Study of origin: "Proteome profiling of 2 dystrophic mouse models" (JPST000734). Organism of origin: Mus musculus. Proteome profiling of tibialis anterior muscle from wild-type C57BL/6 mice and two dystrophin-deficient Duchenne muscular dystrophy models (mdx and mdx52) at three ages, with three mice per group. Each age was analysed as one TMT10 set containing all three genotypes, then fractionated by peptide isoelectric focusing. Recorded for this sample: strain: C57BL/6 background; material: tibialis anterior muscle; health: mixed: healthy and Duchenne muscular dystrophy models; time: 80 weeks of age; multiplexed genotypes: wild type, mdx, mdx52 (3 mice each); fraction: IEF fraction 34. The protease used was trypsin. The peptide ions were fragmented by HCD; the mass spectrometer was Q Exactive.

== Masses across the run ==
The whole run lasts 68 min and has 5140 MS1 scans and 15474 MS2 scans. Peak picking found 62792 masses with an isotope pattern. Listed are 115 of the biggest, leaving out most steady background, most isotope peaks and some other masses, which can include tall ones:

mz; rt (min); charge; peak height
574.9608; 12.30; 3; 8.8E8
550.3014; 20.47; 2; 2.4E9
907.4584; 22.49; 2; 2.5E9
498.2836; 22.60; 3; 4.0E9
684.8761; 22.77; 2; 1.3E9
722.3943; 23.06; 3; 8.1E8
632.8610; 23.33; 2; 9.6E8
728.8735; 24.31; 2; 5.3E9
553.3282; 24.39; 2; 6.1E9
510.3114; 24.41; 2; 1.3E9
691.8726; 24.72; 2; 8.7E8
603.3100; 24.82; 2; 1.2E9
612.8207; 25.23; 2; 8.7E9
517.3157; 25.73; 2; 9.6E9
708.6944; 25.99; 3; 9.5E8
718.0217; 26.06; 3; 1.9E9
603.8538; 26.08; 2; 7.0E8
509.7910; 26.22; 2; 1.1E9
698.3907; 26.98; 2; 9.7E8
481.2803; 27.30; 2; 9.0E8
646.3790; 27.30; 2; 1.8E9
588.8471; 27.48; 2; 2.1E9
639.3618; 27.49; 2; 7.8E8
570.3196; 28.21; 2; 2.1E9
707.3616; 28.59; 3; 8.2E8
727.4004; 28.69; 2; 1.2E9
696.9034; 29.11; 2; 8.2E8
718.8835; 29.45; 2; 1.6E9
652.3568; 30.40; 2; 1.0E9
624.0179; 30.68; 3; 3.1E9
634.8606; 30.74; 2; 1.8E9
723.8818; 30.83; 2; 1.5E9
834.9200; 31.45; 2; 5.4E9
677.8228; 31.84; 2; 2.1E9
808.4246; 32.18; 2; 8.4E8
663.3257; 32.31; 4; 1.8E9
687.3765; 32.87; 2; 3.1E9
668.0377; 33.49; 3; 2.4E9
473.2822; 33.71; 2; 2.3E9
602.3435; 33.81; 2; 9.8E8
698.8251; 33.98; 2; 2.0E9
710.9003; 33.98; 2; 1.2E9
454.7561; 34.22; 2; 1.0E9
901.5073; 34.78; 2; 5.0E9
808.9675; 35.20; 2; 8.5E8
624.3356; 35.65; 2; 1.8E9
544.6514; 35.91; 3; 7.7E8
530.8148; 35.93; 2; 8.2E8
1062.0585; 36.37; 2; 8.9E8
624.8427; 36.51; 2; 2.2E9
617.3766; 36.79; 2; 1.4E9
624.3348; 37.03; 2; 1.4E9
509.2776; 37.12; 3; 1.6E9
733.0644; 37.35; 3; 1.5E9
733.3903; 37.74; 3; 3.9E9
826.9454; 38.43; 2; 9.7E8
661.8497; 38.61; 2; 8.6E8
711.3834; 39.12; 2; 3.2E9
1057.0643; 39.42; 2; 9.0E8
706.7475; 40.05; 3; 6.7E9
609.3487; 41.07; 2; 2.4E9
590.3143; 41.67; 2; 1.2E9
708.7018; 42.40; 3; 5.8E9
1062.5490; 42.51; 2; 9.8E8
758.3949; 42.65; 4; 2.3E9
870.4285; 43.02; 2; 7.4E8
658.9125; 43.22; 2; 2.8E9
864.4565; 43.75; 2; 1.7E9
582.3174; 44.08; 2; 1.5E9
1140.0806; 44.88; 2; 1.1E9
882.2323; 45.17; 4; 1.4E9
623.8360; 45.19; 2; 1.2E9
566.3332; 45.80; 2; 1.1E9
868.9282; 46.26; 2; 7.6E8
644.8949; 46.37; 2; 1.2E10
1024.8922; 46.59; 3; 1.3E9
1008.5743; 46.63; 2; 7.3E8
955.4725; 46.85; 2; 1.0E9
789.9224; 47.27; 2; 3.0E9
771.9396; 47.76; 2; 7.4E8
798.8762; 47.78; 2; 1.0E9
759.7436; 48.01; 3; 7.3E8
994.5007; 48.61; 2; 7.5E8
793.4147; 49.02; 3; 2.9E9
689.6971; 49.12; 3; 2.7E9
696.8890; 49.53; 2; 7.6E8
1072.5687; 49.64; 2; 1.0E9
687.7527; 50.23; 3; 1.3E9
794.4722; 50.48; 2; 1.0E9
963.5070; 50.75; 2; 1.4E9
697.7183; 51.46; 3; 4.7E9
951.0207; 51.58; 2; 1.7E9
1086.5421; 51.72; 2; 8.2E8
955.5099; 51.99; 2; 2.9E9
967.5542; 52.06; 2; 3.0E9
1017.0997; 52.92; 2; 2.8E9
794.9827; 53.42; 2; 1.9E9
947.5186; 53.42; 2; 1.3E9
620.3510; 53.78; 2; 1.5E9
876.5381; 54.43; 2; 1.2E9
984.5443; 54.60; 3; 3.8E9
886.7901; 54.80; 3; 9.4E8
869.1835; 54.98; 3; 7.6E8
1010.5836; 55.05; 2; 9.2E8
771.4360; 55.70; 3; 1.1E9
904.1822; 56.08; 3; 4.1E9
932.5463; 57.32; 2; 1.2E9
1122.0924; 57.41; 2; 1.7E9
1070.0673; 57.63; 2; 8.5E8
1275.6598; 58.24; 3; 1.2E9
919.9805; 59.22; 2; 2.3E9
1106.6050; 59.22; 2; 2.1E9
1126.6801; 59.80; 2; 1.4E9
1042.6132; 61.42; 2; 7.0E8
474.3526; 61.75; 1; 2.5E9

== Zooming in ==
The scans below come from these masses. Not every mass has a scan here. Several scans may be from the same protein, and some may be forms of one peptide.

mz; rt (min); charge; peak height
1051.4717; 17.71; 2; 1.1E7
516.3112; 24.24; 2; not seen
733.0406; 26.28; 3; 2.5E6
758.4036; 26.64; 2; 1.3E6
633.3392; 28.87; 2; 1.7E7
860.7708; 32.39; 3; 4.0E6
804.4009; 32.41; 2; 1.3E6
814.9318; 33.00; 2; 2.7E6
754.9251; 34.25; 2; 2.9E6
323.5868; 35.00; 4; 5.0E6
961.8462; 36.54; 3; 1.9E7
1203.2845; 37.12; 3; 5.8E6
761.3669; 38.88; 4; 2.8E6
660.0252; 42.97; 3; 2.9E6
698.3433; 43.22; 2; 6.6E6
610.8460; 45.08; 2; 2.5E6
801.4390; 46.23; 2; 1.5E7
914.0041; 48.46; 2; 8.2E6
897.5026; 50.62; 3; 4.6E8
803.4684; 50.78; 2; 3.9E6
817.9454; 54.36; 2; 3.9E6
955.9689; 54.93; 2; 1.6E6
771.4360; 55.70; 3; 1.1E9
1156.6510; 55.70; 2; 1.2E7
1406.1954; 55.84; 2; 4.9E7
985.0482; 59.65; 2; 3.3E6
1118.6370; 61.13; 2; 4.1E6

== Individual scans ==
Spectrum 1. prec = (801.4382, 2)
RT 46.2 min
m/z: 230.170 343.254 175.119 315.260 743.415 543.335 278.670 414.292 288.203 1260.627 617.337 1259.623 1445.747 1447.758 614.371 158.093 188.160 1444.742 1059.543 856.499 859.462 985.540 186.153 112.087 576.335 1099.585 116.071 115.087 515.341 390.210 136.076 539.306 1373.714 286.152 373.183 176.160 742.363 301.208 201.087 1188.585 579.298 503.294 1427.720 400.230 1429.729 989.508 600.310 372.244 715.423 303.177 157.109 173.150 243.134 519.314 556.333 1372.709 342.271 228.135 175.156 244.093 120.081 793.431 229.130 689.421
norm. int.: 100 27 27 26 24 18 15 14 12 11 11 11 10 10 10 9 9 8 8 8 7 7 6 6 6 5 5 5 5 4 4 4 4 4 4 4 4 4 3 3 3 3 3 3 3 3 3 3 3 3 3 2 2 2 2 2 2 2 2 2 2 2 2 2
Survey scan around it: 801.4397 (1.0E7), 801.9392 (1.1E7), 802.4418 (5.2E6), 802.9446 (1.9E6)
What each peak is:
175.12	y1 +R
303.18	y3 +GA
390.21	y4 +S
503.29	y5 +L
617.34	y6 +N
859.46	y8 +IE
1059.54	y10 +AE
1188.59	y11 +E
1259.62	y12 +A
343.25	b1 +[TMT6plex]-I
414.29	b2 +A
543.34	b3 +E
614.37	b4 +A
743.42	b5 +E
856.50	b6 +I
985.54	b7 +E
1099.59	b8 +N
157.11	y1-H2O
158.09	y1-NH3
229.13	y2-NH3
286.15	y3-NH3
373.18	y4-NH3
600.31	y6-NH3
315.26	a1
515.34	a3
715.42	a5
201.09	internal-AE
228.14	internal-NL
243.13	internal-EI
244.09	internal-EN
112.09	imm. R-NH3
230.17	whole tag
1260.63	y12 13C
Match: [TMT6plex]-IAEAEIENLSGAR, 99%
Source protein: Deubiquitinase OTUD6B (Otud6b, Q8K2H2)

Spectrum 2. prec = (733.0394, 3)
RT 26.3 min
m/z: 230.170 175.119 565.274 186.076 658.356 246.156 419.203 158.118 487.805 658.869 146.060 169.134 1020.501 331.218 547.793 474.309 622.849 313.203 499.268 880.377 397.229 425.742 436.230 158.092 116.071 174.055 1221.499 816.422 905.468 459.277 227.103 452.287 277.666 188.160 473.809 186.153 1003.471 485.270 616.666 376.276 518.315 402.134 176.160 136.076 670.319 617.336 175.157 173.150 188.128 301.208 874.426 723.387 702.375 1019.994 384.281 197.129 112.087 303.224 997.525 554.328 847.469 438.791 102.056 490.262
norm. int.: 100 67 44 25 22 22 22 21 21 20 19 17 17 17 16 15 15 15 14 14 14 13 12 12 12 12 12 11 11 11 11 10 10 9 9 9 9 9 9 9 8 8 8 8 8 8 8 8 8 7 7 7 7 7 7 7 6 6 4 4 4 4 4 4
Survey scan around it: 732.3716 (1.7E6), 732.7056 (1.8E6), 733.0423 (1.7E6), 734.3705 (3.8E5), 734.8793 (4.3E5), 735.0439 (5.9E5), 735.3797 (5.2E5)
What each peak is:
175.12	y1 +R
331.22	y2 +R
459.28	y3 +Q
658.36	y12++
874.43	y16++
880.38	b6
158.09	y1-NH3
102.06	imm. E
112.09	imm. R-NH3
Match: [TMT6plex]-M[Oxidation]AESSESLSASSPARQRR via the M+2 peak, 35%
Source protein: DNA replication licensing factor MCM2 (Mcm2, P97310), if the peptide is right

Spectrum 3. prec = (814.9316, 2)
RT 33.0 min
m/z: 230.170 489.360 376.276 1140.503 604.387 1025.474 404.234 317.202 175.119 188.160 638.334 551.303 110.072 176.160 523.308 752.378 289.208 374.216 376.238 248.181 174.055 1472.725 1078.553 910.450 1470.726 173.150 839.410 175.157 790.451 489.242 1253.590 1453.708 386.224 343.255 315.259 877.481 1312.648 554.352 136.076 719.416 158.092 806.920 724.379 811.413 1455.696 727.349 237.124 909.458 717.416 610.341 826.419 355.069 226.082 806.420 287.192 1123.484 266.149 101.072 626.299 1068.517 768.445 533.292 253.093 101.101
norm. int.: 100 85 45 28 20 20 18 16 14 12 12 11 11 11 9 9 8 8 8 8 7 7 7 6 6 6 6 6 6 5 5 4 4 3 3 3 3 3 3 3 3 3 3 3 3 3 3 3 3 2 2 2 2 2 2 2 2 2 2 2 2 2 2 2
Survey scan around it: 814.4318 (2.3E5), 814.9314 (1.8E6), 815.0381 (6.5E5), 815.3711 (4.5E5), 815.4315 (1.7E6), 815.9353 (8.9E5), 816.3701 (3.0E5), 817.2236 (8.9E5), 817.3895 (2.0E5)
What each peak is:
376.28	y1 +K[TMT6plex]
489.36	y2 +I
604.39	y3 +D
719.42	y4 +D
790.45	y5 +A
877.48	y6 +S
1078.55	y8 +SN
1312.65	y10 +SF
317.20	b1 +[TMT6plex]-S
404.23	b2 +S
551.30	b3 +F
638.33	b4 +S
752.38	b5 +N
839.41	b6 +S
910.45	b7 +A
1025.47	b8 +D
1140.50	b9 +D
1253.59	b10 +I
386.22	b2-H2O
533.29	b3-H2O
1123.48	b9-NH3
289.21	a1
376.24	a2
523.31	a3
610.34	a4
724.38	a5
811.41	a6
806.42	precursor-NH3++
230.17	whole tag
806.92	precursor-NH3++ 13C
Match: [TMT6plex]-SSFSNSADDIK[TMT6plex], 99%
Source protein: Chromobox protein homolog 5 (Cbx5, Q61686)

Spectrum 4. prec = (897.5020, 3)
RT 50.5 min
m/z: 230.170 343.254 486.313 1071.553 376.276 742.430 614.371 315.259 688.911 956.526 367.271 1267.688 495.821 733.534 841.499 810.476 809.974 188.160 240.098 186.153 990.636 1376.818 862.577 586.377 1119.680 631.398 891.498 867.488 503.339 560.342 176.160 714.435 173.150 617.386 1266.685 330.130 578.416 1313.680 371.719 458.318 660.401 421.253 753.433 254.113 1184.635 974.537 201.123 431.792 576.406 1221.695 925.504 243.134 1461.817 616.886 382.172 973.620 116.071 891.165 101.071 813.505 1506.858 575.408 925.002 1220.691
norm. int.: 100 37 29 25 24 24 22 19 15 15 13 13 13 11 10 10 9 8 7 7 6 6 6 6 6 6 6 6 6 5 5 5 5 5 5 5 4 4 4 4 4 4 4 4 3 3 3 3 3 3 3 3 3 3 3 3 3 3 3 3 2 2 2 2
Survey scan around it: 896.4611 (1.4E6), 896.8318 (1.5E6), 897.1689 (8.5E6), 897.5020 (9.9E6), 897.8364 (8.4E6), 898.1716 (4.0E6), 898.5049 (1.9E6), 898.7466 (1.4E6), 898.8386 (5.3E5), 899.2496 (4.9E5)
What each peak is:
376.28	y1 +K[TMT6plex]
862.58	y3 +K[TMT6plex]E
431.79	y3++
990.64	y4 +Q
495.82	y4++
1119.68	y5 +E
560.34	y5++
616.89	y6++ +L
891.50	precursor-H2O+++
101.07	imm. Q
230.17	whole tag
Match: [TMT6plex]-EM[Oxidation]HVHHLESLLEQK[TMT6plex]EK[TMT6plex], 55%
Source protein: ELKS/Rab6-interacting/CAST family member 1 (Erc1, Q99MI1), if the peptide is right

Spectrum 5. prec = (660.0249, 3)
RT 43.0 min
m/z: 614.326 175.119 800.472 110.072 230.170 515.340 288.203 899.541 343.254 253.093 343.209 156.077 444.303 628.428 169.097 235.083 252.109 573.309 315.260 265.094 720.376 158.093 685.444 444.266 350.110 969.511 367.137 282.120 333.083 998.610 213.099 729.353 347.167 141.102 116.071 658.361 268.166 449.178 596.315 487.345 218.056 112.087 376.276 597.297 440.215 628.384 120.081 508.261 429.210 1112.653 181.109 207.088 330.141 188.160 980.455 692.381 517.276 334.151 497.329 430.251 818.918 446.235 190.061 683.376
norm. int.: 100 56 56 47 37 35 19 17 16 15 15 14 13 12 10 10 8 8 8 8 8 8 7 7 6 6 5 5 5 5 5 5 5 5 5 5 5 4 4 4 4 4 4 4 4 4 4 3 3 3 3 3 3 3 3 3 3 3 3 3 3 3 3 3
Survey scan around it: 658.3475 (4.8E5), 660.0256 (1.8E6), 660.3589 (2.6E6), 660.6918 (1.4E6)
What each peak is:
175.12	y1 +R
347.17	y3 +GD
446.24	y4 +V
517.28	y5 +A
614.33	y6 +P
729.35	y7 +D
980.46	y9 +NH
343.25	b1 +[TMT6plex]-I
444.30	b2 +T
515.34	b3 +A
628.43	b4 +I
685.44	b5 +G
800.47	b6 +D
899.54	b7 +V
998.61	b8 +V
1112.65	b9 +N
158.09	y1-NH3
330.14	y3-NH3
429.21	y4-NH3
596.32	y6-H2O
597.30	y6-NH3
497.33	b3-H2O
315.26	a1
487.35	a3
141.10	internal-PA-CO
169.10	internal-PA
252.11	internal-NH
253.09	internal-HD
268.17	internal-PAV
367.14	internal-NHD
440.22	internal-PAVGD
110.07	imm. H
112.09	imm. R-NH3
230.17	whole tag
Match: [TMT6plex]-ITAIGDVVNHDPAVGDR, 99%
Source protein: Glycogen phosphorylase, muscle form (Pygm, Q9WUB3)

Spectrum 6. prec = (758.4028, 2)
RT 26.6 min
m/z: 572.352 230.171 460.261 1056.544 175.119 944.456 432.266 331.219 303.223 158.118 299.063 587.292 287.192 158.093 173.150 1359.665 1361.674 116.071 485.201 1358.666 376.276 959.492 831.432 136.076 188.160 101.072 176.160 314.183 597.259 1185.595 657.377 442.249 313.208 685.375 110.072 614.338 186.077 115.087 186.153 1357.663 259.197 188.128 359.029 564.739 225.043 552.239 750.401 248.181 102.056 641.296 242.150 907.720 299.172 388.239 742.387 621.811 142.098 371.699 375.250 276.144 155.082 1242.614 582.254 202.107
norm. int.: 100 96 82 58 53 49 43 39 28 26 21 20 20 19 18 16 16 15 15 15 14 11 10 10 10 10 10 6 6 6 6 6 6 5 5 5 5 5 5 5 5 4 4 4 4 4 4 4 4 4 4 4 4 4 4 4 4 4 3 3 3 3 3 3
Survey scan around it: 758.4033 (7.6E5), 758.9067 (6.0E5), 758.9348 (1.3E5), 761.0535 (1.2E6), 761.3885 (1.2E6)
What each peak is:
175.12	y1 +R
572.35	y5
831.43	y8 +GSD
959.49	y10 +GA
1056.54	y11 +P
331.22	b1 +[TMT6plex]-T
460.26	b2 +E
614.34	b4 +PG
685.38	b5 +A
742.39	b6 +G
944.46	b8 +SD
1185.60	b10 +LQ
1242.61	b11 +G
158.09	y1-NH3
314.18	y3-NH3
442.25	b2-H2O
303.22	a1
432.27	a2
657.38	a5
155.08	internal-PG
242.15	internal-LQ
299.17	internal-LQG
485.20	internal-PGAGSD
101.07	imm. Q
102.06	imm. E
230.17	whole tag
Match: [TMT6plex]-TEPGAGSDLQGVR, 99%
Source protein: Long-chain specific acyl-CoA dehydrogenase, mitochondrial (Acadl, P51174)

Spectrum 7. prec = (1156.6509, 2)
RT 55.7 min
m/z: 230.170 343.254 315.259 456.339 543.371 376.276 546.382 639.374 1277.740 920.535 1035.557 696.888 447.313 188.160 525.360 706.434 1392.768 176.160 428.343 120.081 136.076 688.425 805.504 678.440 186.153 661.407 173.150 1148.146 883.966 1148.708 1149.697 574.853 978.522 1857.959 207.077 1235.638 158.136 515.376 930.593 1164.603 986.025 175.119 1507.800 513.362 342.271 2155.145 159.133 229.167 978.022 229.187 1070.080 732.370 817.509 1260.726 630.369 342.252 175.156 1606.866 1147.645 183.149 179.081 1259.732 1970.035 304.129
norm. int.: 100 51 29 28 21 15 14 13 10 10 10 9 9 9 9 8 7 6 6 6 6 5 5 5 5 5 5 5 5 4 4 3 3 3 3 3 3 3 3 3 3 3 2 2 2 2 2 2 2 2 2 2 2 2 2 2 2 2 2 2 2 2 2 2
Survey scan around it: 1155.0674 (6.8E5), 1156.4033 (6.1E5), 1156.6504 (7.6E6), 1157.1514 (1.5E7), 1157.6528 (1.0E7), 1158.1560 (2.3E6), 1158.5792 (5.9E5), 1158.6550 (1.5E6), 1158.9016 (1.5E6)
What each peak is:
376.28	y1 +K[TMT6plex]
447.31	y2 +A
546.38	y3 +V
661.41	y4 +D
817.51	y5 +R
930.59	y6 +I
1148.71	y8 +AF
574.85	y8++
1277.74	y9 +E
639.37	y9++
1392.77	y10 +D
696.89	y10++
1507.80	y11 +D
1606.87	y12 +V
1970.04	y15 +LSY
343.25	b1 +[TMT6plex]-L
456.34	b2 +L
543.37	b3 +S
706.43	b4 +Y
805.50	b5 +V
920.54	b6 +D
1035.56	b7 +D
1164.60	b8 +E
1235.64	b9 +A
883.97	b13++
1259.73	y9-H2O
1260.73	y9-NH3
630.37	y9-H2O++
525.36	b3-H2O
688.43	b4-H2O
315.26	a1
428.34	a2
515.38	a3
678.44	a4
1147.65	precursor-H2O++
1148.15	precursor-NH3++
120.08	imm. F
136.08	imm. Y
230.17	whole tag
Match: [TMT6plex]-LLSYVDDEAFIRDVAK[TMT6plex], 99%
Source protein: Glycogen phosphorylase, muscle form (Pygm, Q9WUB3)

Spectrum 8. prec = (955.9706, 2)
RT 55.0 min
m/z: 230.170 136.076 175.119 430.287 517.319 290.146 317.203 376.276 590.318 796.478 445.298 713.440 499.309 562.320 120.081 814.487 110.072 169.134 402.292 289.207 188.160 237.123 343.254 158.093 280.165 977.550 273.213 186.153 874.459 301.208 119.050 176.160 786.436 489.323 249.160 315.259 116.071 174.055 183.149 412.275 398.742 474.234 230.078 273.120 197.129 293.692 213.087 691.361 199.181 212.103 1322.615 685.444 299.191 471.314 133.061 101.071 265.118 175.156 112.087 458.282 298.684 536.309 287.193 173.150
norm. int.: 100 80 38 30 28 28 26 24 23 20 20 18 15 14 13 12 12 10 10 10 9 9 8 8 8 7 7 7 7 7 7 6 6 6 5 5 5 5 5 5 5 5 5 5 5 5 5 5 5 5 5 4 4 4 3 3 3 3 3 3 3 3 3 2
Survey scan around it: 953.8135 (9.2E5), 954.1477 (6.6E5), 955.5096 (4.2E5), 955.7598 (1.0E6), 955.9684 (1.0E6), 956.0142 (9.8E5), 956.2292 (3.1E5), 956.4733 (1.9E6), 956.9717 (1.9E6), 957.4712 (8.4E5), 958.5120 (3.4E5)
What each peak is:
175.12	y1 +R
290.15	y2 +D
317.20	b1 +[TMT6plex]-S
430.29	b2 +L
590.32	b3 +C[Carbamidomethyl]
786.44	b5 +PV
158.09	y1-NH3
273.12	y2-NH3
412.28	b2-H2O
289.21	a1
402.29	a2
562.32	a3
474.23	internal-PVSW[Trp->Kynurenin]
112.09	imm. R-NH3
230.17	whole tag
Match: [TMT6plex]-SLC[Carbamidomethyl]PVSW[Trp->Kynurenin]VSAWDDR, 20% or [TMT6plex]-SLC[Carbamidomethyl]PVSWVSAW[Trp->Kynurenin]DDR, 20%
Source protein: Cytochrome c oxidase subunit 6B1 (Cox6b1, P56391), if the peptide is right

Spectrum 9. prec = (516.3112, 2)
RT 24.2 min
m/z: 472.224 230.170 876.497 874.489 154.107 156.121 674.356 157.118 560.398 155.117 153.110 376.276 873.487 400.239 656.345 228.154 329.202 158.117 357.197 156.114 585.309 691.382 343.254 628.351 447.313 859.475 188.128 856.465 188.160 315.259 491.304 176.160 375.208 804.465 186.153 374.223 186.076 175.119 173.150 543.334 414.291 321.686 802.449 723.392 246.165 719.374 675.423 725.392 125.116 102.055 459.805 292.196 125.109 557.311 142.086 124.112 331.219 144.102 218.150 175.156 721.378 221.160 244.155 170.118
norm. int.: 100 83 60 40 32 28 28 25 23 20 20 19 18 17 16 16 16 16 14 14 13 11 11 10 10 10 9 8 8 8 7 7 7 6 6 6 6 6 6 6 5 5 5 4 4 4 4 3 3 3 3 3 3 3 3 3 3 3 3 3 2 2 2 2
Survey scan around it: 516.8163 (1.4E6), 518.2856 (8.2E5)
What each peak is:
376.28	y1 +K[TMT6plex]
447.31	y2 +A
560.40	y3 +I
472.22	b4
585.31	b5 +I
656.35	b6 +A
557.31	a5
628.35	a6
230.17	whole tag
Match: [Acetyl]-MGQLIAK[TMT6plex], 80%
Source protein: ADP-ribosylation factor-like protein 5C (Arl5c, Q6P068), if the peptide is right

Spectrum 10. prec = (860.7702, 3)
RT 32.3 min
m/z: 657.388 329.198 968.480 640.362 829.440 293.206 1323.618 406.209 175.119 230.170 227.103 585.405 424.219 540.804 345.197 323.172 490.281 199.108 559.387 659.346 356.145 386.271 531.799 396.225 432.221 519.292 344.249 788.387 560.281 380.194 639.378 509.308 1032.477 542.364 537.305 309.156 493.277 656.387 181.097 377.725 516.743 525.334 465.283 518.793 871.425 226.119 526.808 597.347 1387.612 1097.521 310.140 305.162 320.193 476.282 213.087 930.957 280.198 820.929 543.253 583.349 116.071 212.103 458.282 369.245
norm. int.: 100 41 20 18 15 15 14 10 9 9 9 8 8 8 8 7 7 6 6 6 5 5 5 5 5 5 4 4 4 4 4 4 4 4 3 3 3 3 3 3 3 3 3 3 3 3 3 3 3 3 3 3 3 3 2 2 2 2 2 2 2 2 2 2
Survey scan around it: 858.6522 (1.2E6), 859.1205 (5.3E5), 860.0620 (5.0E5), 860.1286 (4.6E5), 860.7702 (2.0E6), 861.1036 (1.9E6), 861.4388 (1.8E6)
What each peak is:
175.12	y1 +R
432.22	y4 +GAE
560.28	y5 +Q
659.35	y6 +V
788.39	y7 +E
1032.48	y9 +PM[Oxidation]
516.74	y9++
1387.61	y12 +PEE
386.27	b1 +[TMT6plex]-R
542.36	b3 +VG
657.39	b4 +D
329.20	b4++
377.73	b5++ +P
490.28	b7++ +PQ
540.80	b8++ +T
597.35	b9++ +L
543.25	y5-NH3
871.43	y8-CH4SO
968.48	y9-CH4SO
1097.52	y10-CH4SO
1323.62	y12-CH4SO
525.33	b3-NH3
639.38	b4-H2O
640.36	b4-NH3
320.19	b4-H2O++
531.80	b8-H2O++
199.11	internal-PE-CO
213.09	internal-DP
226.12	internal-PQ
227.10	internal-PE
310.14	internal-DPP
323.17	internal-PPQ
356.15	internal-PEE
424.22	internal-PPQT
537.31	internal-PPQTL
230.17	whole tag
Match: [TMT6plex]-RVGDPPQTLPEEPM[Oxidation]EVQGAER, 99%
Source protein: Large proline-rich protein BAG6 (Bag6, Q9Z1R2)

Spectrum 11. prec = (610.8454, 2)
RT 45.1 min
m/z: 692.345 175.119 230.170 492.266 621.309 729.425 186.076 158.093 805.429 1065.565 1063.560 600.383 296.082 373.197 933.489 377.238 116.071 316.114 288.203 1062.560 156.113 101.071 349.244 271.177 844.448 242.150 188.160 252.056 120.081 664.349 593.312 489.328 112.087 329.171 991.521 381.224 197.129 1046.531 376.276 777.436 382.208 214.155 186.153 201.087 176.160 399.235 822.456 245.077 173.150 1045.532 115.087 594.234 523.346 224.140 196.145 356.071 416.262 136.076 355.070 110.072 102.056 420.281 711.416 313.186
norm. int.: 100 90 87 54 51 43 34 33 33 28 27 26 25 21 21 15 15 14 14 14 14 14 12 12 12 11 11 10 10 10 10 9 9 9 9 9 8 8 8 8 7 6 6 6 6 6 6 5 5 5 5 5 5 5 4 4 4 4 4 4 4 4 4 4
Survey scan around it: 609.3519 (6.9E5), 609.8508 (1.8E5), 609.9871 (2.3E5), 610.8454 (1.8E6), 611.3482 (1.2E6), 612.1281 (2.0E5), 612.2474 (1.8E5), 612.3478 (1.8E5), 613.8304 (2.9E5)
What each peak is:
175.12	y1 +R
288.20	y2 +L
416.26	y3 +Q
600.38	y5 +AI
729.43	y6 +E
844.45	y7 +D
377.24	b1 +[TMT6plex]-F
492.27	b2 +D
621.31	b3 +E
692.35	b4 +A
805.43	b5 +I
933.49	b6 +Q
158.09	y1-NH3
271.18	y2-NH3
399.24	y3-NH3
711.42	y6-H2O
349.24	a1
593.31	a3
664.35	a4
777.44	a5
201.09	internal-EA
214.16	internal-IQ-CO
242.15	internal-IQ
245.08	internal-DE
313.19	internal-AIQ
316.11	internal-DEA
101.07	imm. Q
102.06	imm. E
112.09	imm. R-NH3
120.08	imm. F
230.17	whole tag
Match: [TMT6plex]-FDEAIQLR, 99%
Source protein: ATP-dependent 6-phosphofructokinase, liver type (Pfkl, P12382)

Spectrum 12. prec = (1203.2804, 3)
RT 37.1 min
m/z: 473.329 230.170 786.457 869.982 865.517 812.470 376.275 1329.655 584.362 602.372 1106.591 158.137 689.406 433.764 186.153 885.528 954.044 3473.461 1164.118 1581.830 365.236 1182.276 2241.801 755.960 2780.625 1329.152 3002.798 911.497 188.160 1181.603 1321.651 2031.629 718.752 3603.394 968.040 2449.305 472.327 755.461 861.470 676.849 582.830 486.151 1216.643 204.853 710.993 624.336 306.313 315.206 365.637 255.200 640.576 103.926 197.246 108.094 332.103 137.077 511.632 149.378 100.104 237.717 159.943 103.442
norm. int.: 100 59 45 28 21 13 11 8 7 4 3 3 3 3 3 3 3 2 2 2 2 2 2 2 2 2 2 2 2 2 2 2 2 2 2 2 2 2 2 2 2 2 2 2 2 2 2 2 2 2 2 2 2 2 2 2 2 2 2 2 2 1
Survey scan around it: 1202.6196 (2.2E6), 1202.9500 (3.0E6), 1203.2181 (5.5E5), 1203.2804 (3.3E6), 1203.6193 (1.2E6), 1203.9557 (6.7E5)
What each peak is:
376.28	y1 +K[TMT6plex]
473.33	y2 +P
602.37	y3 +E
689.41	y4 +S
786.46	y5 +P
885.53	y6 +V
865.52	b3 +[TMT6plex]-YK[TMT6plex]D
812.47	b8++
869.98	b9++ +D
584.36	y3-H2O
861.47	b9-NH3++
365.24	a1
1181.60	precursor-CH4SO+++
230.17	whole tag
Match: [TMT6plex]-YK[TMT6plex]DSAQK[TMT6plex]DDM[Oxidation]IFEDC[Carbamidomethyl]GN[Deamidated]VPSEPK[TMT6plex] via the M+1 peak, 55% or [TMT6plex]-YK[TMT6plex]DSAQK[TMT6plex]DDM[Oxidation]IFEDC[Carbamidomethyl]GNVPSEPK[TMT6plex] via the M+2 peak, 35%
Source protein: Sodium/potassium-transporting ATPase subunit beta-1 (Atp1b1, P14094)

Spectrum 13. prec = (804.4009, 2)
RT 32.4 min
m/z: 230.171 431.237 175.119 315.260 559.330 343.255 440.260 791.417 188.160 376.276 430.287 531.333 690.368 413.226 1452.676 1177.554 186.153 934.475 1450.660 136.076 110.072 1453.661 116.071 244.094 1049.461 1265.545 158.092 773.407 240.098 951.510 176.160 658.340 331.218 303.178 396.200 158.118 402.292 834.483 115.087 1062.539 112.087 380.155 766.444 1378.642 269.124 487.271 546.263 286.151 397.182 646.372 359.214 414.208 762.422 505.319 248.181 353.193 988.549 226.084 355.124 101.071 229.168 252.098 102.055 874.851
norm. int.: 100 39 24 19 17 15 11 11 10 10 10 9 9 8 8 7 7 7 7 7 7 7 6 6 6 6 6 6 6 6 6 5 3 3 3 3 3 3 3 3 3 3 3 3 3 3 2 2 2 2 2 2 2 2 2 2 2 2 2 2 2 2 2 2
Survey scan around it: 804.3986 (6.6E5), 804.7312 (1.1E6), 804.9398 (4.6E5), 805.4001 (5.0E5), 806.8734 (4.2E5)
What each peak is:
175.12	y1 +R
303.18	y2 +Q
431.24	y3 +Q
546.26	y4 +D
1049.46	y8
1265.55	y10 +SE
343.26	b1 +[TMT6plex]-L
430.29	b2 +S
559.33	b3 +E
690.37	b4 +M
791.42	b5 +T
934.48	b6 +E[Methyl]
1062.54	b7 +Q
1177.55	b8 +D
158.09	y1-NH3
286.15	y2-NH3
413.23	y3-H2O
414.21	y3-NH3
773.41	b5-H2O
315.26	a1
402.29	a2
531.33	a3
244.09	internal-QD
101.07	imm. Q
102.06	imm. E
112.09	imm. R-NH3
230.17	whole tag
Match: [TMT6plex]-LSEMTE[Methyl]QDQQR, 90%
Source protein: Creatine kinase S-type, mitochondrial (Ckmt2, Q6P8J7)

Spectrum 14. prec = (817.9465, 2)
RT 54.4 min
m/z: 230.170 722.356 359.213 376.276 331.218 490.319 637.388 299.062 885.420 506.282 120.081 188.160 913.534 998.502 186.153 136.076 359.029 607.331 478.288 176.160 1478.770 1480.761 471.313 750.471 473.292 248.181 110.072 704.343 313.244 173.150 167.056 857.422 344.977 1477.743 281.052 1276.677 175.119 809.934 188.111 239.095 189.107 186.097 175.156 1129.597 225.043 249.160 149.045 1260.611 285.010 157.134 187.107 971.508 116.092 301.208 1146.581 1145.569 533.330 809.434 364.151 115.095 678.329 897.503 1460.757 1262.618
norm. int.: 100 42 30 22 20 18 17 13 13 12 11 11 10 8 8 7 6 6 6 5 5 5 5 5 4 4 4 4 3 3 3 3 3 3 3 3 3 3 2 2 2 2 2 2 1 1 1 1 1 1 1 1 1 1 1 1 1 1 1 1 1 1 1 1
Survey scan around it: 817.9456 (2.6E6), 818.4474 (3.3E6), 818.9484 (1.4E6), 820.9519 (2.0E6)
What each peak is:
376.28	y1 +K[TMT6plex]
490.32	y2 +N
637.39	y3 +F
750.47	y4 +L
913.53	y5 +Y
1276.68	y8 +FTD
359.21	b1 +[TMT6plex]-E
506.28	b2 +F
607.33	b3 +T
722.36	b4 +D
885.42	b5 +Y
998.50	b6 +L
1145.57	b7 +F
473.29	y2-NH3
704.34	b4-H2O
331.22	a1
478.29	a2
857.42	a5
809.43	precursor-NH3++
364.15	internal-FTD
120.08	imm. F
136.08	imm. Y
230.17	whole tag
1146.58	b7 13C
Match: [TMT6plex]-EFTDYLFNK[TMT6plex], 99%
Source protein: Son of sevenless homolog 1 (Sos1, Q62245) (or a close relative)

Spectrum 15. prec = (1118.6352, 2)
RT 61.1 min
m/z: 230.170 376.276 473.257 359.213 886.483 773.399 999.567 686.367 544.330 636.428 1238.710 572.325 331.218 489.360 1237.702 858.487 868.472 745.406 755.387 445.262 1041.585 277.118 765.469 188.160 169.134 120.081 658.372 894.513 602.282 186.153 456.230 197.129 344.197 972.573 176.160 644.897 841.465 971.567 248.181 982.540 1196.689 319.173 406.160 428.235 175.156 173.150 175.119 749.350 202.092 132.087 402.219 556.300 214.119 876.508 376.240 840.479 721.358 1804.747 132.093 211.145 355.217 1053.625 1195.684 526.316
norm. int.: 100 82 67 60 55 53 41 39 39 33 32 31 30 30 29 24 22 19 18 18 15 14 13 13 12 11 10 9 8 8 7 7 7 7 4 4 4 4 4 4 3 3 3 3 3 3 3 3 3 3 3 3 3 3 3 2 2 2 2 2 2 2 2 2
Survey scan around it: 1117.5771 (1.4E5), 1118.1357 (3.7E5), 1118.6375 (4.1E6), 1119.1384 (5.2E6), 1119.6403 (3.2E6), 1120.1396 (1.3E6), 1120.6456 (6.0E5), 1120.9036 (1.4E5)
What each peak is:
376.28	y1 +K[TMT6plex]
489.36	y2 +L
636.43	y3 +F
765.47	y4 +E
894.51	y5 +E
1041.59	y6 +F
1237.70	y8 +PV
359.21	b1 +[TMT6plex]-E
473.26	b2 +N
572.33	b3 +V
686.37	b4 +N
773.40	b5 +S
886.48	b6 +L
999.57	b7 +L
1195.68	b9 +PV
876.51	y5-H2O
456.23	b2-NH3
755.39	b5-H2O
868.47	b6-H2O
982.54	b7-NH3
331.22	a1
445.26	a2
544.33	a3
658.37	a4
745.41	a5
858.49	a6
971.57	a7
169.13	internal-PV-CO
197.13	internal-PV
211.15	internal-LP
214.12	internal-NV
277.12	internal-FE
344.20	internal-PVF
406.16	internal-FEE
602.28	internal-PVFEE
749.35	internal-PVFEEF
120.08	imm. F
230.17	whole tag
1196.69	b9 13C
1238.71	y8 13C
Match: [TMT6plex]-ENVNSLLPVFEEFLK[TMT6plex], 99%
Source protein: Stalled ribosome sensor GCN1 (Gcn1, E9PVA8)

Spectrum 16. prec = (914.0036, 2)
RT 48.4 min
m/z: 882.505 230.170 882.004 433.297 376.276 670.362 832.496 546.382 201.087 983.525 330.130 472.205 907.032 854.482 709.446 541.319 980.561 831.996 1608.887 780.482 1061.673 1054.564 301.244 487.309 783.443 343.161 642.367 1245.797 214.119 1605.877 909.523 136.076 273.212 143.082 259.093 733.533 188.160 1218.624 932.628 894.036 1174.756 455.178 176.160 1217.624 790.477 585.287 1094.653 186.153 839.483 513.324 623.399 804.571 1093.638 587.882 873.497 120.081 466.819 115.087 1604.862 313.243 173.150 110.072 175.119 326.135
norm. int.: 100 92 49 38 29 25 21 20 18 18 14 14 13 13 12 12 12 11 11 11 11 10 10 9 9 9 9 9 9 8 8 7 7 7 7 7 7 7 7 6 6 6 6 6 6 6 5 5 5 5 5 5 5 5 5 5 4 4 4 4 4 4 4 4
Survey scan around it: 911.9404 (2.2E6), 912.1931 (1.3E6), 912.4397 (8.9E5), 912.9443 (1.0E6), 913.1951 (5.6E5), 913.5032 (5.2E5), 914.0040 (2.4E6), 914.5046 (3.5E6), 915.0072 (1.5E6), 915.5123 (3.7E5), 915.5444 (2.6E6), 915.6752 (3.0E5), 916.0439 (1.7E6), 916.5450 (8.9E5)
What each peak is:
376.28	y1 +K[TMT6plex]
433.30	y2 +G
546.38	y3 +L
709.45	y4 +Y
780.48	y5 +A
909.52	y6 +E
980.56	y7 +A
1093.64	y8 +I
541.32	b2-CH4SO
670.36	b3-CH4SO
783.44	b4-CH4SO
854.48	b5-CH4SO
983.53	b6-CH4SO
1054.56	b7-CH4SO
1217.62	b8-CH4SO
882.00	precursor-CH4SO++
136.08	imm. Y
230.17	whole tag
882.51	precursor-CH4SO++ 13C
1218.62	b8-CH4SO 13C
Match: [TMT6plex]-M[Oxidation]K[Succinyl]EIAEAYLGK[TMT6plex], 75%
Source protein: Heat shock cognate 71 kDa protein (Hspa8, P63017), if the peptide is right

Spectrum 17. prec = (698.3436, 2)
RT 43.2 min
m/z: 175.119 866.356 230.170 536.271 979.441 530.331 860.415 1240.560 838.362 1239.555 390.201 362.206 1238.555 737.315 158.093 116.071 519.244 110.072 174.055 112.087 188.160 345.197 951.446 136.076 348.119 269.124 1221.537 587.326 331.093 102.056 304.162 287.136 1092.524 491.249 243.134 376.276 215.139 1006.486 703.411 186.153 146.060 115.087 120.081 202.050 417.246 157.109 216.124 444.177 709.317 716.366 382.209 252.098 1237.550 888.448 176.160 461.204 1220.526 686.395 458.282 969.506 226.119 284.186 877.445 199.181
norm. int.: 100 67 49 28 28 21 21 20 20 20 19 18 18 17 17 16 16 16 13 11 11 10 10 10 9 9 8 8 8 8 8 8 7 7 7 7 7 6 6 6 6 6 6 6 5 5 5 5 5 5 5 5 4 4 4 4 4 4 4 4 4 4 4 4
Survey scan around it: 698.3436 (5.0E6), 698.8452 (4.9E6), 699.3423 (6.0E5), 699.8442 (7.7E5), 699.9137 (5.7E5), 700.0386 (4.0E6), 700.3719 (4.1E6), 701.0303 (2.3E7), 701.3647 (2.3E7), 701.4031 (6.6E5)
What each peak is:
175.12	y1 +R
304.16	y2 +E
417.25	y3 +L
530.33	y4 +L
877.45	y6 +W[Dioxidation]E
1006.49	y7 +E
390.20	b1 +[TMT6plex]-C[Carbamidomethyl]
519.24	b2 +E
737.32	b3 +W[Dioxidation]
866.36	b4 +E
979.44	b5 +L
1092.52	b6 +L
157.11	y1-H2O
158.09	y1-NH3
287.14	y2-NH3
860.42	y6-NH3
362.21	a1
491.25	a2
709.32	a3
838.36	a4
951.45	a5
215.14	internal-EL-CO
243.13	internal-EL
348.12	internal-EW[Dioxidation]
461.20	internal-W[Dioxidation]EL
102.06	imm. E
112.09	imm. R-NH3
230.17	whole tag
Match: [TMT6plex]-C[Carbamidomethyl]EW[Dioxidation]ELLER, 90%
Source protein: von Willebrand factor A domain-containing protein 5A (Vwa5a, Q99KC8)

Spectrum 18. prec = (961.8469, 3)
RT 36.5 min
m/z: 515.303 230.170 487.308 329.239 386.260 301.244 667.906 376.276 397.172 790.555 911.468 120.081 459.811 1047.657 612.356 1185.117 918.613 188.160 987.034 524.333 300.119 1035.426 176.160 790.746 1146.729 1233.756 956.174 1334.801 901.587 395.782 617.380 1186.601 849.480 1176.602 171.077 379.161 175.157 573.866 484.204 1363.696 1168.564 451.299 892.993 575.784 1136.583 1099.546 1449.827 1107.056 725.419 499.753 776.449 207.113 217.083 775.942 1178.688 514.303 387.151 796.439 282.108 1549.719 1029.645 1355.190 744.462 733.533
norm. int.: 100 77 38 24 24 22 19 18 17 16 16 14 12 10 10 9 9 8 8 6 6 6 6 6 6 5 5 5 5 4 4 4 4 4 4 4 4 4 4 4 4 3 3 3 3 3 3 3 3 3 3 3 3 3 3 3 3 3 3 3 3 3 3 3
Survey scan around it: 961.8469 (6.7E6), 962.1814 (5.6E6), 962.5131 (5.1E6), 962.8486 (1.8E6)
What each peak is:
376.28	y1 +K[TMT6plex]
733.53	y2 +K[TMT6plex]
790.56	y3 +G
395.78	y3++
918.61	y4 +Q
459.81	y4++
1047.66	y5 +E
524.33	y5++
1146.73	y6 +V
573.87	y6++
1233.76	y7 +S
617.38	y7++
1334.80	y8 +T
667.91	y8++
1449.83	y9 +D
725.42	y9++
775.94	y10++ +T
849.48	y11++ +F
892.99	y12++ +S
987.03	y14++ +ST
1136.58	y17++ +PSD
1185.12	y18++ +P
329.24	b1 +[TMT6plex]-V
386.26	b2 +G
515.30	b3 +E
612.36	b4 +P
796.44	b6 +PS
911.47	b7 +D
1099.55	b9 +ST
1549.72	b13
901.59	y4-NH3
451.30	y4-NH3++
1029.65	y5-H2O
1176.60	y18-NH3++
1168.56	b10-H2O
301.24	a1
487.31	a3
956.17	precursor-NH3+++
217.08	internal-TD
282.11	internal-PSD-H2O
300.12	internal-PSD
387.15	internal-PSDS
397.17	internal-PPSD
484.20	internal-PPSDS
120.08	imm. F
230.17	whole tag
776.45	y10++ 13C
Match: [TMT6plex]-VGEPPSDSTSFTDTSVEQGK[TMT6plex]K[TMT6plex], 99%
Source protein: Immunoglobulin-like and fibronectin type III domain-containing protein 1 (Igfn1, Q3KNY0)

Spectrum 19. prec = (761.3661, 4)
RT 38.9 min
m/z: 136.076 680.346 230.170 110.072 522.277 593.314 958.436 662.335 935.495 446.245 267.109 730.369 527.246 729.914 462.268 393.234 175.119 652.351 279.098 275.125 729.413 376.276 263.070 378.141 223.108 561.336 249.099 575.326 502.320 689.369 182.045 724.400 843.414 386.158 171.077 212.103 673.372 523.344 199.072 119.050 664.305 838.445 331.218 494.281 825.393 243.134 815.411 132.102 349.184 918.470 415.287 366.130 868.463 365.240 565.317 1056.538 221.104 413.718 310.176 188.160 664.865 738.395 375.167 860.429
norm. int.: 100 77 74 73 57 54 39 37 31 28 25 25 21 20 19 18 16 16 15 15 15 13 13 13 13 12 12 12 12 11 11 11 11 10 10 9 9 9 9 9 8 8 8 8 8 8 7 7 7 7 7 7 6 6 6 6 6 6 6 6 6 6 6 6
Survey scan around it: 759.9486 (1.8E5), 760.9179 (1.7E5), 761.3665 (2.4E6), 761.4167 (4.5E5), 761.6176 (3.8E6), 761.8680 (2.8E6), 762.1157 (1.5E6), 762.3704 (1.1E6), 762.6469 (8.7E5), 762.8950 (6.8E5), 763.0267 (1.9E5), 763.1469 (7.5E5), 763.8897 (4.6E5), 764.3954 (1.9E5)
What each peak is:
132.10	y1 +L
527.25	y4 +HEE
664.31	y5 +H
868.46	y13++
393.23	b1 +[TMT6plex]-Y
522.28	b2 +E
593.31	b3 +A
680.35	b4 +S
843.41	b5 +Y
958.44	b6 +D
243.13	y2-H2O
662.34	b4-H2O
825.39	b5-H2O
365.24	a1
494.28	a2
565.32	a3
652.35	a4
815.41	a5
249.10	internal-HE-H2O
263.07	internal-DM[Oxidation]
267.11	internal-HE
275.13	internal-HH
279.10	internal-YD
366.13	internal-SYD
415.29	internal-GK[TMT6plex]
502.32	internal-SGK[TMT6plex]
110.07	imm. H
136.08	imm. Y
230.17	whole tag
Match: [TMT6plex]-YEASYDM[Oxidation]SDSGK[TMT6plex]LESLQHHEEL, 90%
Source protein: ATP-dependent 6-phosphofructokinase, platelet type (Pfkp, Q9WUA3)

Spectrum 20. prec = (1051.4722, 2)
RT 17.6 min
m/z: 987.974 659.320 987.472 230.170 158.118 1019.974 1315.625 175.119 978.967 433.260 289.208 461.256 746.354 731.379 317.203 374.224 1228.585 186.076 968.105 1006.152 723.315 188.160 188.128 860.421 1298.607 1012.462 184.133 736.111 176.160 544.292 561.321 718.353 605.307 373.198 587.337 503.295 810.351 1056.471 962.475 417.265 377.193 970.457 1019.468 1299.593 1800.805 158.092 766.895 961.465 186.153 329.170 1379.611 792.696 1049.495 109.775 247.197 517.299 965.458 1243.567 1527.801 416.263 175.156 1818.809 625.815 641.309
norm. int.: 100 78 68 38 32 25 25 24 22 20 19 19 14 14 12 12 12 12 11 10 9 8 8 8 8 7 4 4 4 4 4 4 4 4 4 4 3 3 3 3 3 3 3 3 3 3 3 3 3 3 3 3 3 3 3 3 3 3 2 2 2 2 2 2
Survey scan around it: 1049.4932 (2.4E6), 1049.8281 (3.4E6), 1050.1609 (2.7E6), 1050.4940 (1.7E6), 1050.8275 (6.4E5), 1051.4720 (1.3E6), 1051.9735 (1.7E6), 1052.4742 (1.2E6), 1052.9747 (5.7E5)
What each peak is:
175.12	y1 +R
416.26	y3 +QL
503.30	y4 +S
731.38	y6 +NN
860.42	y7 +E
961.47	y8 +T
1379.61	y12
317.20	b1 +[TMT6plex]-S
374.22	b2 +G
461.26	b3 +S
723.32	b5 +M[Oxidation]D
810.35	b6 +S
158.09	y1-NH3
1228.59	y11-CH4SO
1315.63	y12-CH4SO
544.29	b4-CH4SO
659.32	b5-CH4SO
746.35	b6-CH4SO
289.21	a1
433.26	a3
1019.47	precursor-CH4SO++
230.17	whole tag
962.48	y8 13C
Match: [TMT6plex]-SGSM[Oxidation]DSPM[Oxidation]STENNSQLR, 99%
Source protein: von Willebrand factor A domain-containing protein 5A (Vwa5a, Q99KC8)

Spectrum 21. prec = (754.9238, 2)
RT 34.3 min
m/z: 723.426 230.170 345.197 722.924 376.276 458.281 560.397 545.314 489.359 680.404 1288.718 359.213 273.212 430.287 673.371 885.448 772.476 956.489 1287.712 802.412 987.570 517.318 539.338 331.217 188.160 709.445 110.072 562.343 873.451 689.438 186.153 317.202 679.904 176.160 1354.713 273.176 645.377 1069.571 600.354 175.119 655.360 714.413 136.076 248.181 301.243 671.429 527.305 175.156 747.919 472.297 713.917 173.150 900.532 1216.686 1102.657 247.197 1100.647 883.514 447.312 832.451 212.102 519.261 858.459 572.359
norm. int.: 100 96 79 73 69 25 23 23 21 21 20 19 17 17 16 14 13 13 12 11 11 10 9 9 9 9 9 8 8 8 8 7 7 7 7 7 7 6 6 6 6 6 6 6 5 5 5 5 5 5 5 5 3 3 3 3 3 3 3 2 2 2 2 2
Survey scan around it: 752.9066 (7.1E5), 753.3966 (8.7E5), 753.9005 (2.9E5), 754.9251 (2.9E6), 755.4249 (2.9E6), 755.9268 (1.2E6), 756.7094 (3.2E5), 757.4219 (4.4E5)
What each peak is:
376.28	y1 +K[TMT6plex]
489.36	y2 +L
560.40	y3 +A
689.44	y4 +E
345.20	b1 +[TMT6plex]-D
458.28	b2 +L
545.31	b3 +S
673.37	b4 +Q
671.43	y4-H2O
772.48	y5-CH4SO
900.53	y6-CH4SO
987.57	y7-CH4SO
1100.65	y8-CH4SO
527.31	b3-H2O
655.36	b4-H2O
885.45	b6-CH4SO
956.49	b7-CH4SO
1069.57	b8-CH4SO
317.20	a1
430.29	a2
517.32	a3
645.38	a4
722.92	precursor-CH4SO++
230.17	whole tag
723.43	precursor-CH4SO++ 13C
Match: [TMT6plex]-DLSQM[Oxidation]EALK[TMT6plex], 99%
Source protein: Dysferlin (Dysf, Q9ESD7)

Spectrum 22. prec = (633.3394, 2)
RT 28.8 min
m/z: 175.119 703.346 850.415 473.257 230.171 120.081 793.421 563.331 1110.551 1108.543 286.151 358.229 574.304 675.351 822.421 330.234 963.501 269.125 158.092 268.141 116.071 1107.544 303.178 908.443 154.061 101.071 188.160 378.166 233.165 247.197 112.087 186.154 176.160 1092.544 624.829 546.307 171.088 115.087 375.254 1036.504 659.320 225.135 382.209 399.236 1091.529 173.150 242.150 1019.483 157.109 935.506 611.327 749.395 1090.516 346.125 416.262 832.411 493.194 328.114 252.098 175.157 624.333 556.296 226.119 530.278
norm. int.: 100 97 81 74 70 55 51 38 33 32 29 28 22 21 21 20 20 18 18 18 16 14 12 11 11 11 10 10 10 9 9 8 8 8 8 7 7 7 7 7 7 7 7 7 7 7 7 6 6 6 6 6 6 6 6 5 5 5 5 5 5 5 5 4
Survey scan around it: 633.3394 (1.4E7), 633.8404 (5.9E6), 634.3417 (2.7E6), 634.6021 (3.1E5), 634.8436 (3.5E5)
What each peak is:
175.12	y1 +R
303.18	y2 +Q
416.26	y3 +I
563.33	y4 +F
793.42	y6 +TE
908.44	y7 +D
358.23	b1 +[TMT6plex]-Q
473.26	b2 +D
574.30	b3 +T
703.35	b4 +E
850.42	b5 +F
963.50	b6 +I
157.11	y1-H2O
158.09	y1-NH3
286.15	y2-NH3
399.24	y3-NH3
675.35	y5-NH3
556.30	b3-H2O
832.41	b5-H2O
330.23	a1
546.31	a3
822.42	a5
935.51	a6
624.33	precursor-H2O++
624.83	precursor-NH3++
242.15	internal-IQ
328.11	internal-DTE-H2O
346.13	internal-DTE
378.17	internal-TEF
493.19	internal-DTEF
101.07	imm. Q
112.09	imm. R-NH3
120.08	imm. F
230.17	whole tag
Match: [TMT6plex]-QDTEFIQR, 50% or [TMT6plex]-QDTEFLQR, 50%
Source protein: Paraneoplastic antigen Ma2 homolog (Pnma2, Q8BHK0) (or a close relative)

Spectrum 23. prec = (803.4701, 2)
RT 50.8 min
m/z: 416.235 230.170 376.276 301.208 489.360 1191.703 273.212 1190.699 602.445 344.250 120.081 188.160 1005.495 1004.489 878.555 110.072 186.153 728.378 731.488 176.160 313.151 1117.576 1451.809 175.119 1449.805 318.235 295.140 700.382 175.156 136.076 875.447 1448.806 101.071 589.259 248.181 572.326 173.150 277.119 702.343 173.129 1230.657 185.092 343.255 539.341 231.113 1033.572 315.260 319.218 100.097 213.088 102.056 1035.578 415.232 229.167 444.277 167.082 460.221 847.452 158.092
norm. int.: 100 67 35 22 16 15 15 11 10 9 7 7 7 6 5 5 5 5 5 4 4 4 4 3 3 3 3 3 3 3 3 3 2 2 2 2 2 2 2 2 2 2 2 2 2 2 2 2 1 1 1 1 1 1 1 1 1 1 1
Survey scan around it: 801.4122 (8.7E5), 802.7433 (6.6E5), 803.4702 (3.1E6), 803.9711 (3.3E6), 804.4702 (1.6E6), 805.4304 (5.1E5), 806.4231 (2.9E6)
What each peak is:
376.28	y1 +K[TMT6plex]
489.36	y2 +L
602.45	y3 +L
731.49	y4 +E
878.56	y5 +F
1190.70	y8 +PSQ
301.21	b1 +[TMT6plex]-A
416.24	b2 +D
728.38	b5 +PSQ
875.45	b6 +F
1004.49	b7 +E
1117.58	b8 +L
1230.66	b9 +L
273.21	a1
700.38	a5
847.45	a6
167.08	internal-PS-H2O
185.09	internal-PS
213.09	internal-DP
277.12	internal-FE
295.14	internal-PSQ-H2O
313.15	internal-PSQ
460.22	internal-PSQF
589.26	internal-PSQFE
702.34	internal-PSQFEL
101.07	imm. Q
102.06	imm. E
120.08	imm. F
230.17	whole tag
1005.50	b7 13C
1191.70	y8 13C
Match: [TMT6plex]-ADPSQFELLK[TMT6plex], 99%
Source protein: Ribosomal protein S6 kinase alpha-3 (Rps6ka3, P18654) (or a close relative)

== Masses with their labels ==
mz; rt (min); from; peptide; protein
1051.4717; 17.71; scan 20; [TMT6plex]-SGSM[Oxidation]DSPM[Oxidation]STENNSQLR; Vwa5a
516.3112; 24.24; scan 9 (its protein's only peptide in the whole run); [Acetyl]-MGQLIAK[TMT6plex] (uncertain); Arl5c, if the peptide is right (rests on one peptide)
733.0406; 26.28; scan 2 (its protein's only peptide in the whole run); [TMT6plex]-M[Oxidation]AESSESLSASSPARQRR via the M+2 peak (only a guess); Mcm2, if the peptide is right (rests on one peptide)
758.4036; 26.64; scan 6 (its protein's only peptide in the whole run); [TMT6plex]-TEPGAGSDLQGVR; Acadl (rests on one peptide)
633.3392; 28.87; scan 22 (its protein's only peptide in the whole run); [TMT6plex]-QDTEFIQR (I or L uncertain); Pnma2 (or a close relative) (rests on one peptide)
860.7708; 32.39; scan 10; [TMT6plex]-RVGDPPQTLPEEPM[Oxidation]EVQGAER; Bag6
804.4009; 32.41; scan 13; [TMT6plex]-LSEMTE[Methyl]QDQQR; Ckmt2
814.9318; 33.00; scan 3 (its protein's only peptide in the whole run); [TMT6plex]-SSFSNSADDIK[TMT6plex]; Cbx5 (rests on one peptide)
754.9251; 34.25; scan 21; [TMT6plex]-DLSQM[Oxidation]EALK[TMT6plex]; Dysf
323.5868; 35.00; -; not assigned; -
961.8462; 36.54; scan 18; [TMT6plex]-VGEPPSDSTSFTDTSVEQGK[TMT6plex]K[TMT6plex]; Igfn1
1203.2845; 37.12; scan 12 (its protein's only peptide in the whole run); [TMT6plex]-YK[TMT6plex]DSAQK[TMT6plex]DDM[Oxidation]IFEDC[Carbamidomethyl]GN[Deamidated]VPSEPK[TMT6plex] via the M+1 peak (uncertain); Atp1b1 (rests on one peptide)
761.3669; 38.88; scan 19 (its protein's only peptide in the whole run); [TMT6plex]-YEASYDM[Oxidation]SDSGK[TMT6plex]LESLQHHEEL; Pfkp (rests on one peptide)
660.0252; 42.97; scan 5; [TMT6plex]-ITAIGDVVNHDPAVGDR; Pygm
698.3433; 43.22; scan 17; [TMT6plex]-C[Carbamidomethyl]EW[Dioxidation]ELLER; Vwa5a
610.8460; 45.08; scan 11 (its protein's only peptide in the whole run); [TMT6plex]-FDEAIQLR; Pfkl (rests on one peptide)
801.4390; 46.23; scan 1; [TMT6plex]-IAEAEIENLSGAR; Otud6b
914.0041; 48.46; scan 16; [TMT6plex]-M[Oxidation]K[Succinyl]EIAEAYLGK[TMT6plex] (uncertain); Hspa8, if the peptide is right
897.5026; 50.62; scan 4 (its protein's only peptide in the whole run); [TMT6plex]-EM[Oxidation]HVHHLESLLEQK[TMT6plex]EK[TMT6plex] (uncertain); Erc1, if the peptide is right (rests on one peptide)
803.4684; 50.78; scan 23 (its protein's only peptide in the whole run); [TMT6plex]-ADPSQFELLK[TMT6plex]; Rps6ka3 (or a close relative) (rests on one peptide)
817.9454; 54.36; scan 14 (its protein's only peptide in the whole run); [TMT6plex]-EFTDYLFNK[TMT6plex]; Sos1 (or a close relative) (rests on one peptide)
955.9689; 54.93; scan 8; [TMT6plex]-SLC[Carbamidomethyl]PVSW[Trp->Kynurenin]VSAWDDR (only a guess); Cox6b1, if the peptide is right
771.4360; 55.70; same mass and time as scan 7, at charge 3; [TMT6plex]-LLSYVDDEAFIRDVAK[TMT6plex]; Pygm
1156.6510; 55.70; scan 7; [TMT6plex]-LLSYVDDEAFIRDVAK[TMT6plex]; Pygm
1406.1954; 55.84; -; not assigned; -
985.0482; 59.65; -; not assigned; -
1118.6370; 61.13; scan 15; [TMT6plex]-ENVNSLLPVFEEFLK[TMT6plex]; Gcn1

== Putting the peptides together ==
- Scans 5 and 7: 2 peptides of Glycogen phosphorylase, muscle form (Pygm, Q9WUB3). These scans cover residues 522-537 and 624-640 of its 842 residues.
- Scans 17 and 20: 2 peptides of von Willebrand factor A domain-containing protein 5A (Vwa5a, Q99KC8). These scans cover residues 289-305 and 750-757 of its 793 residues.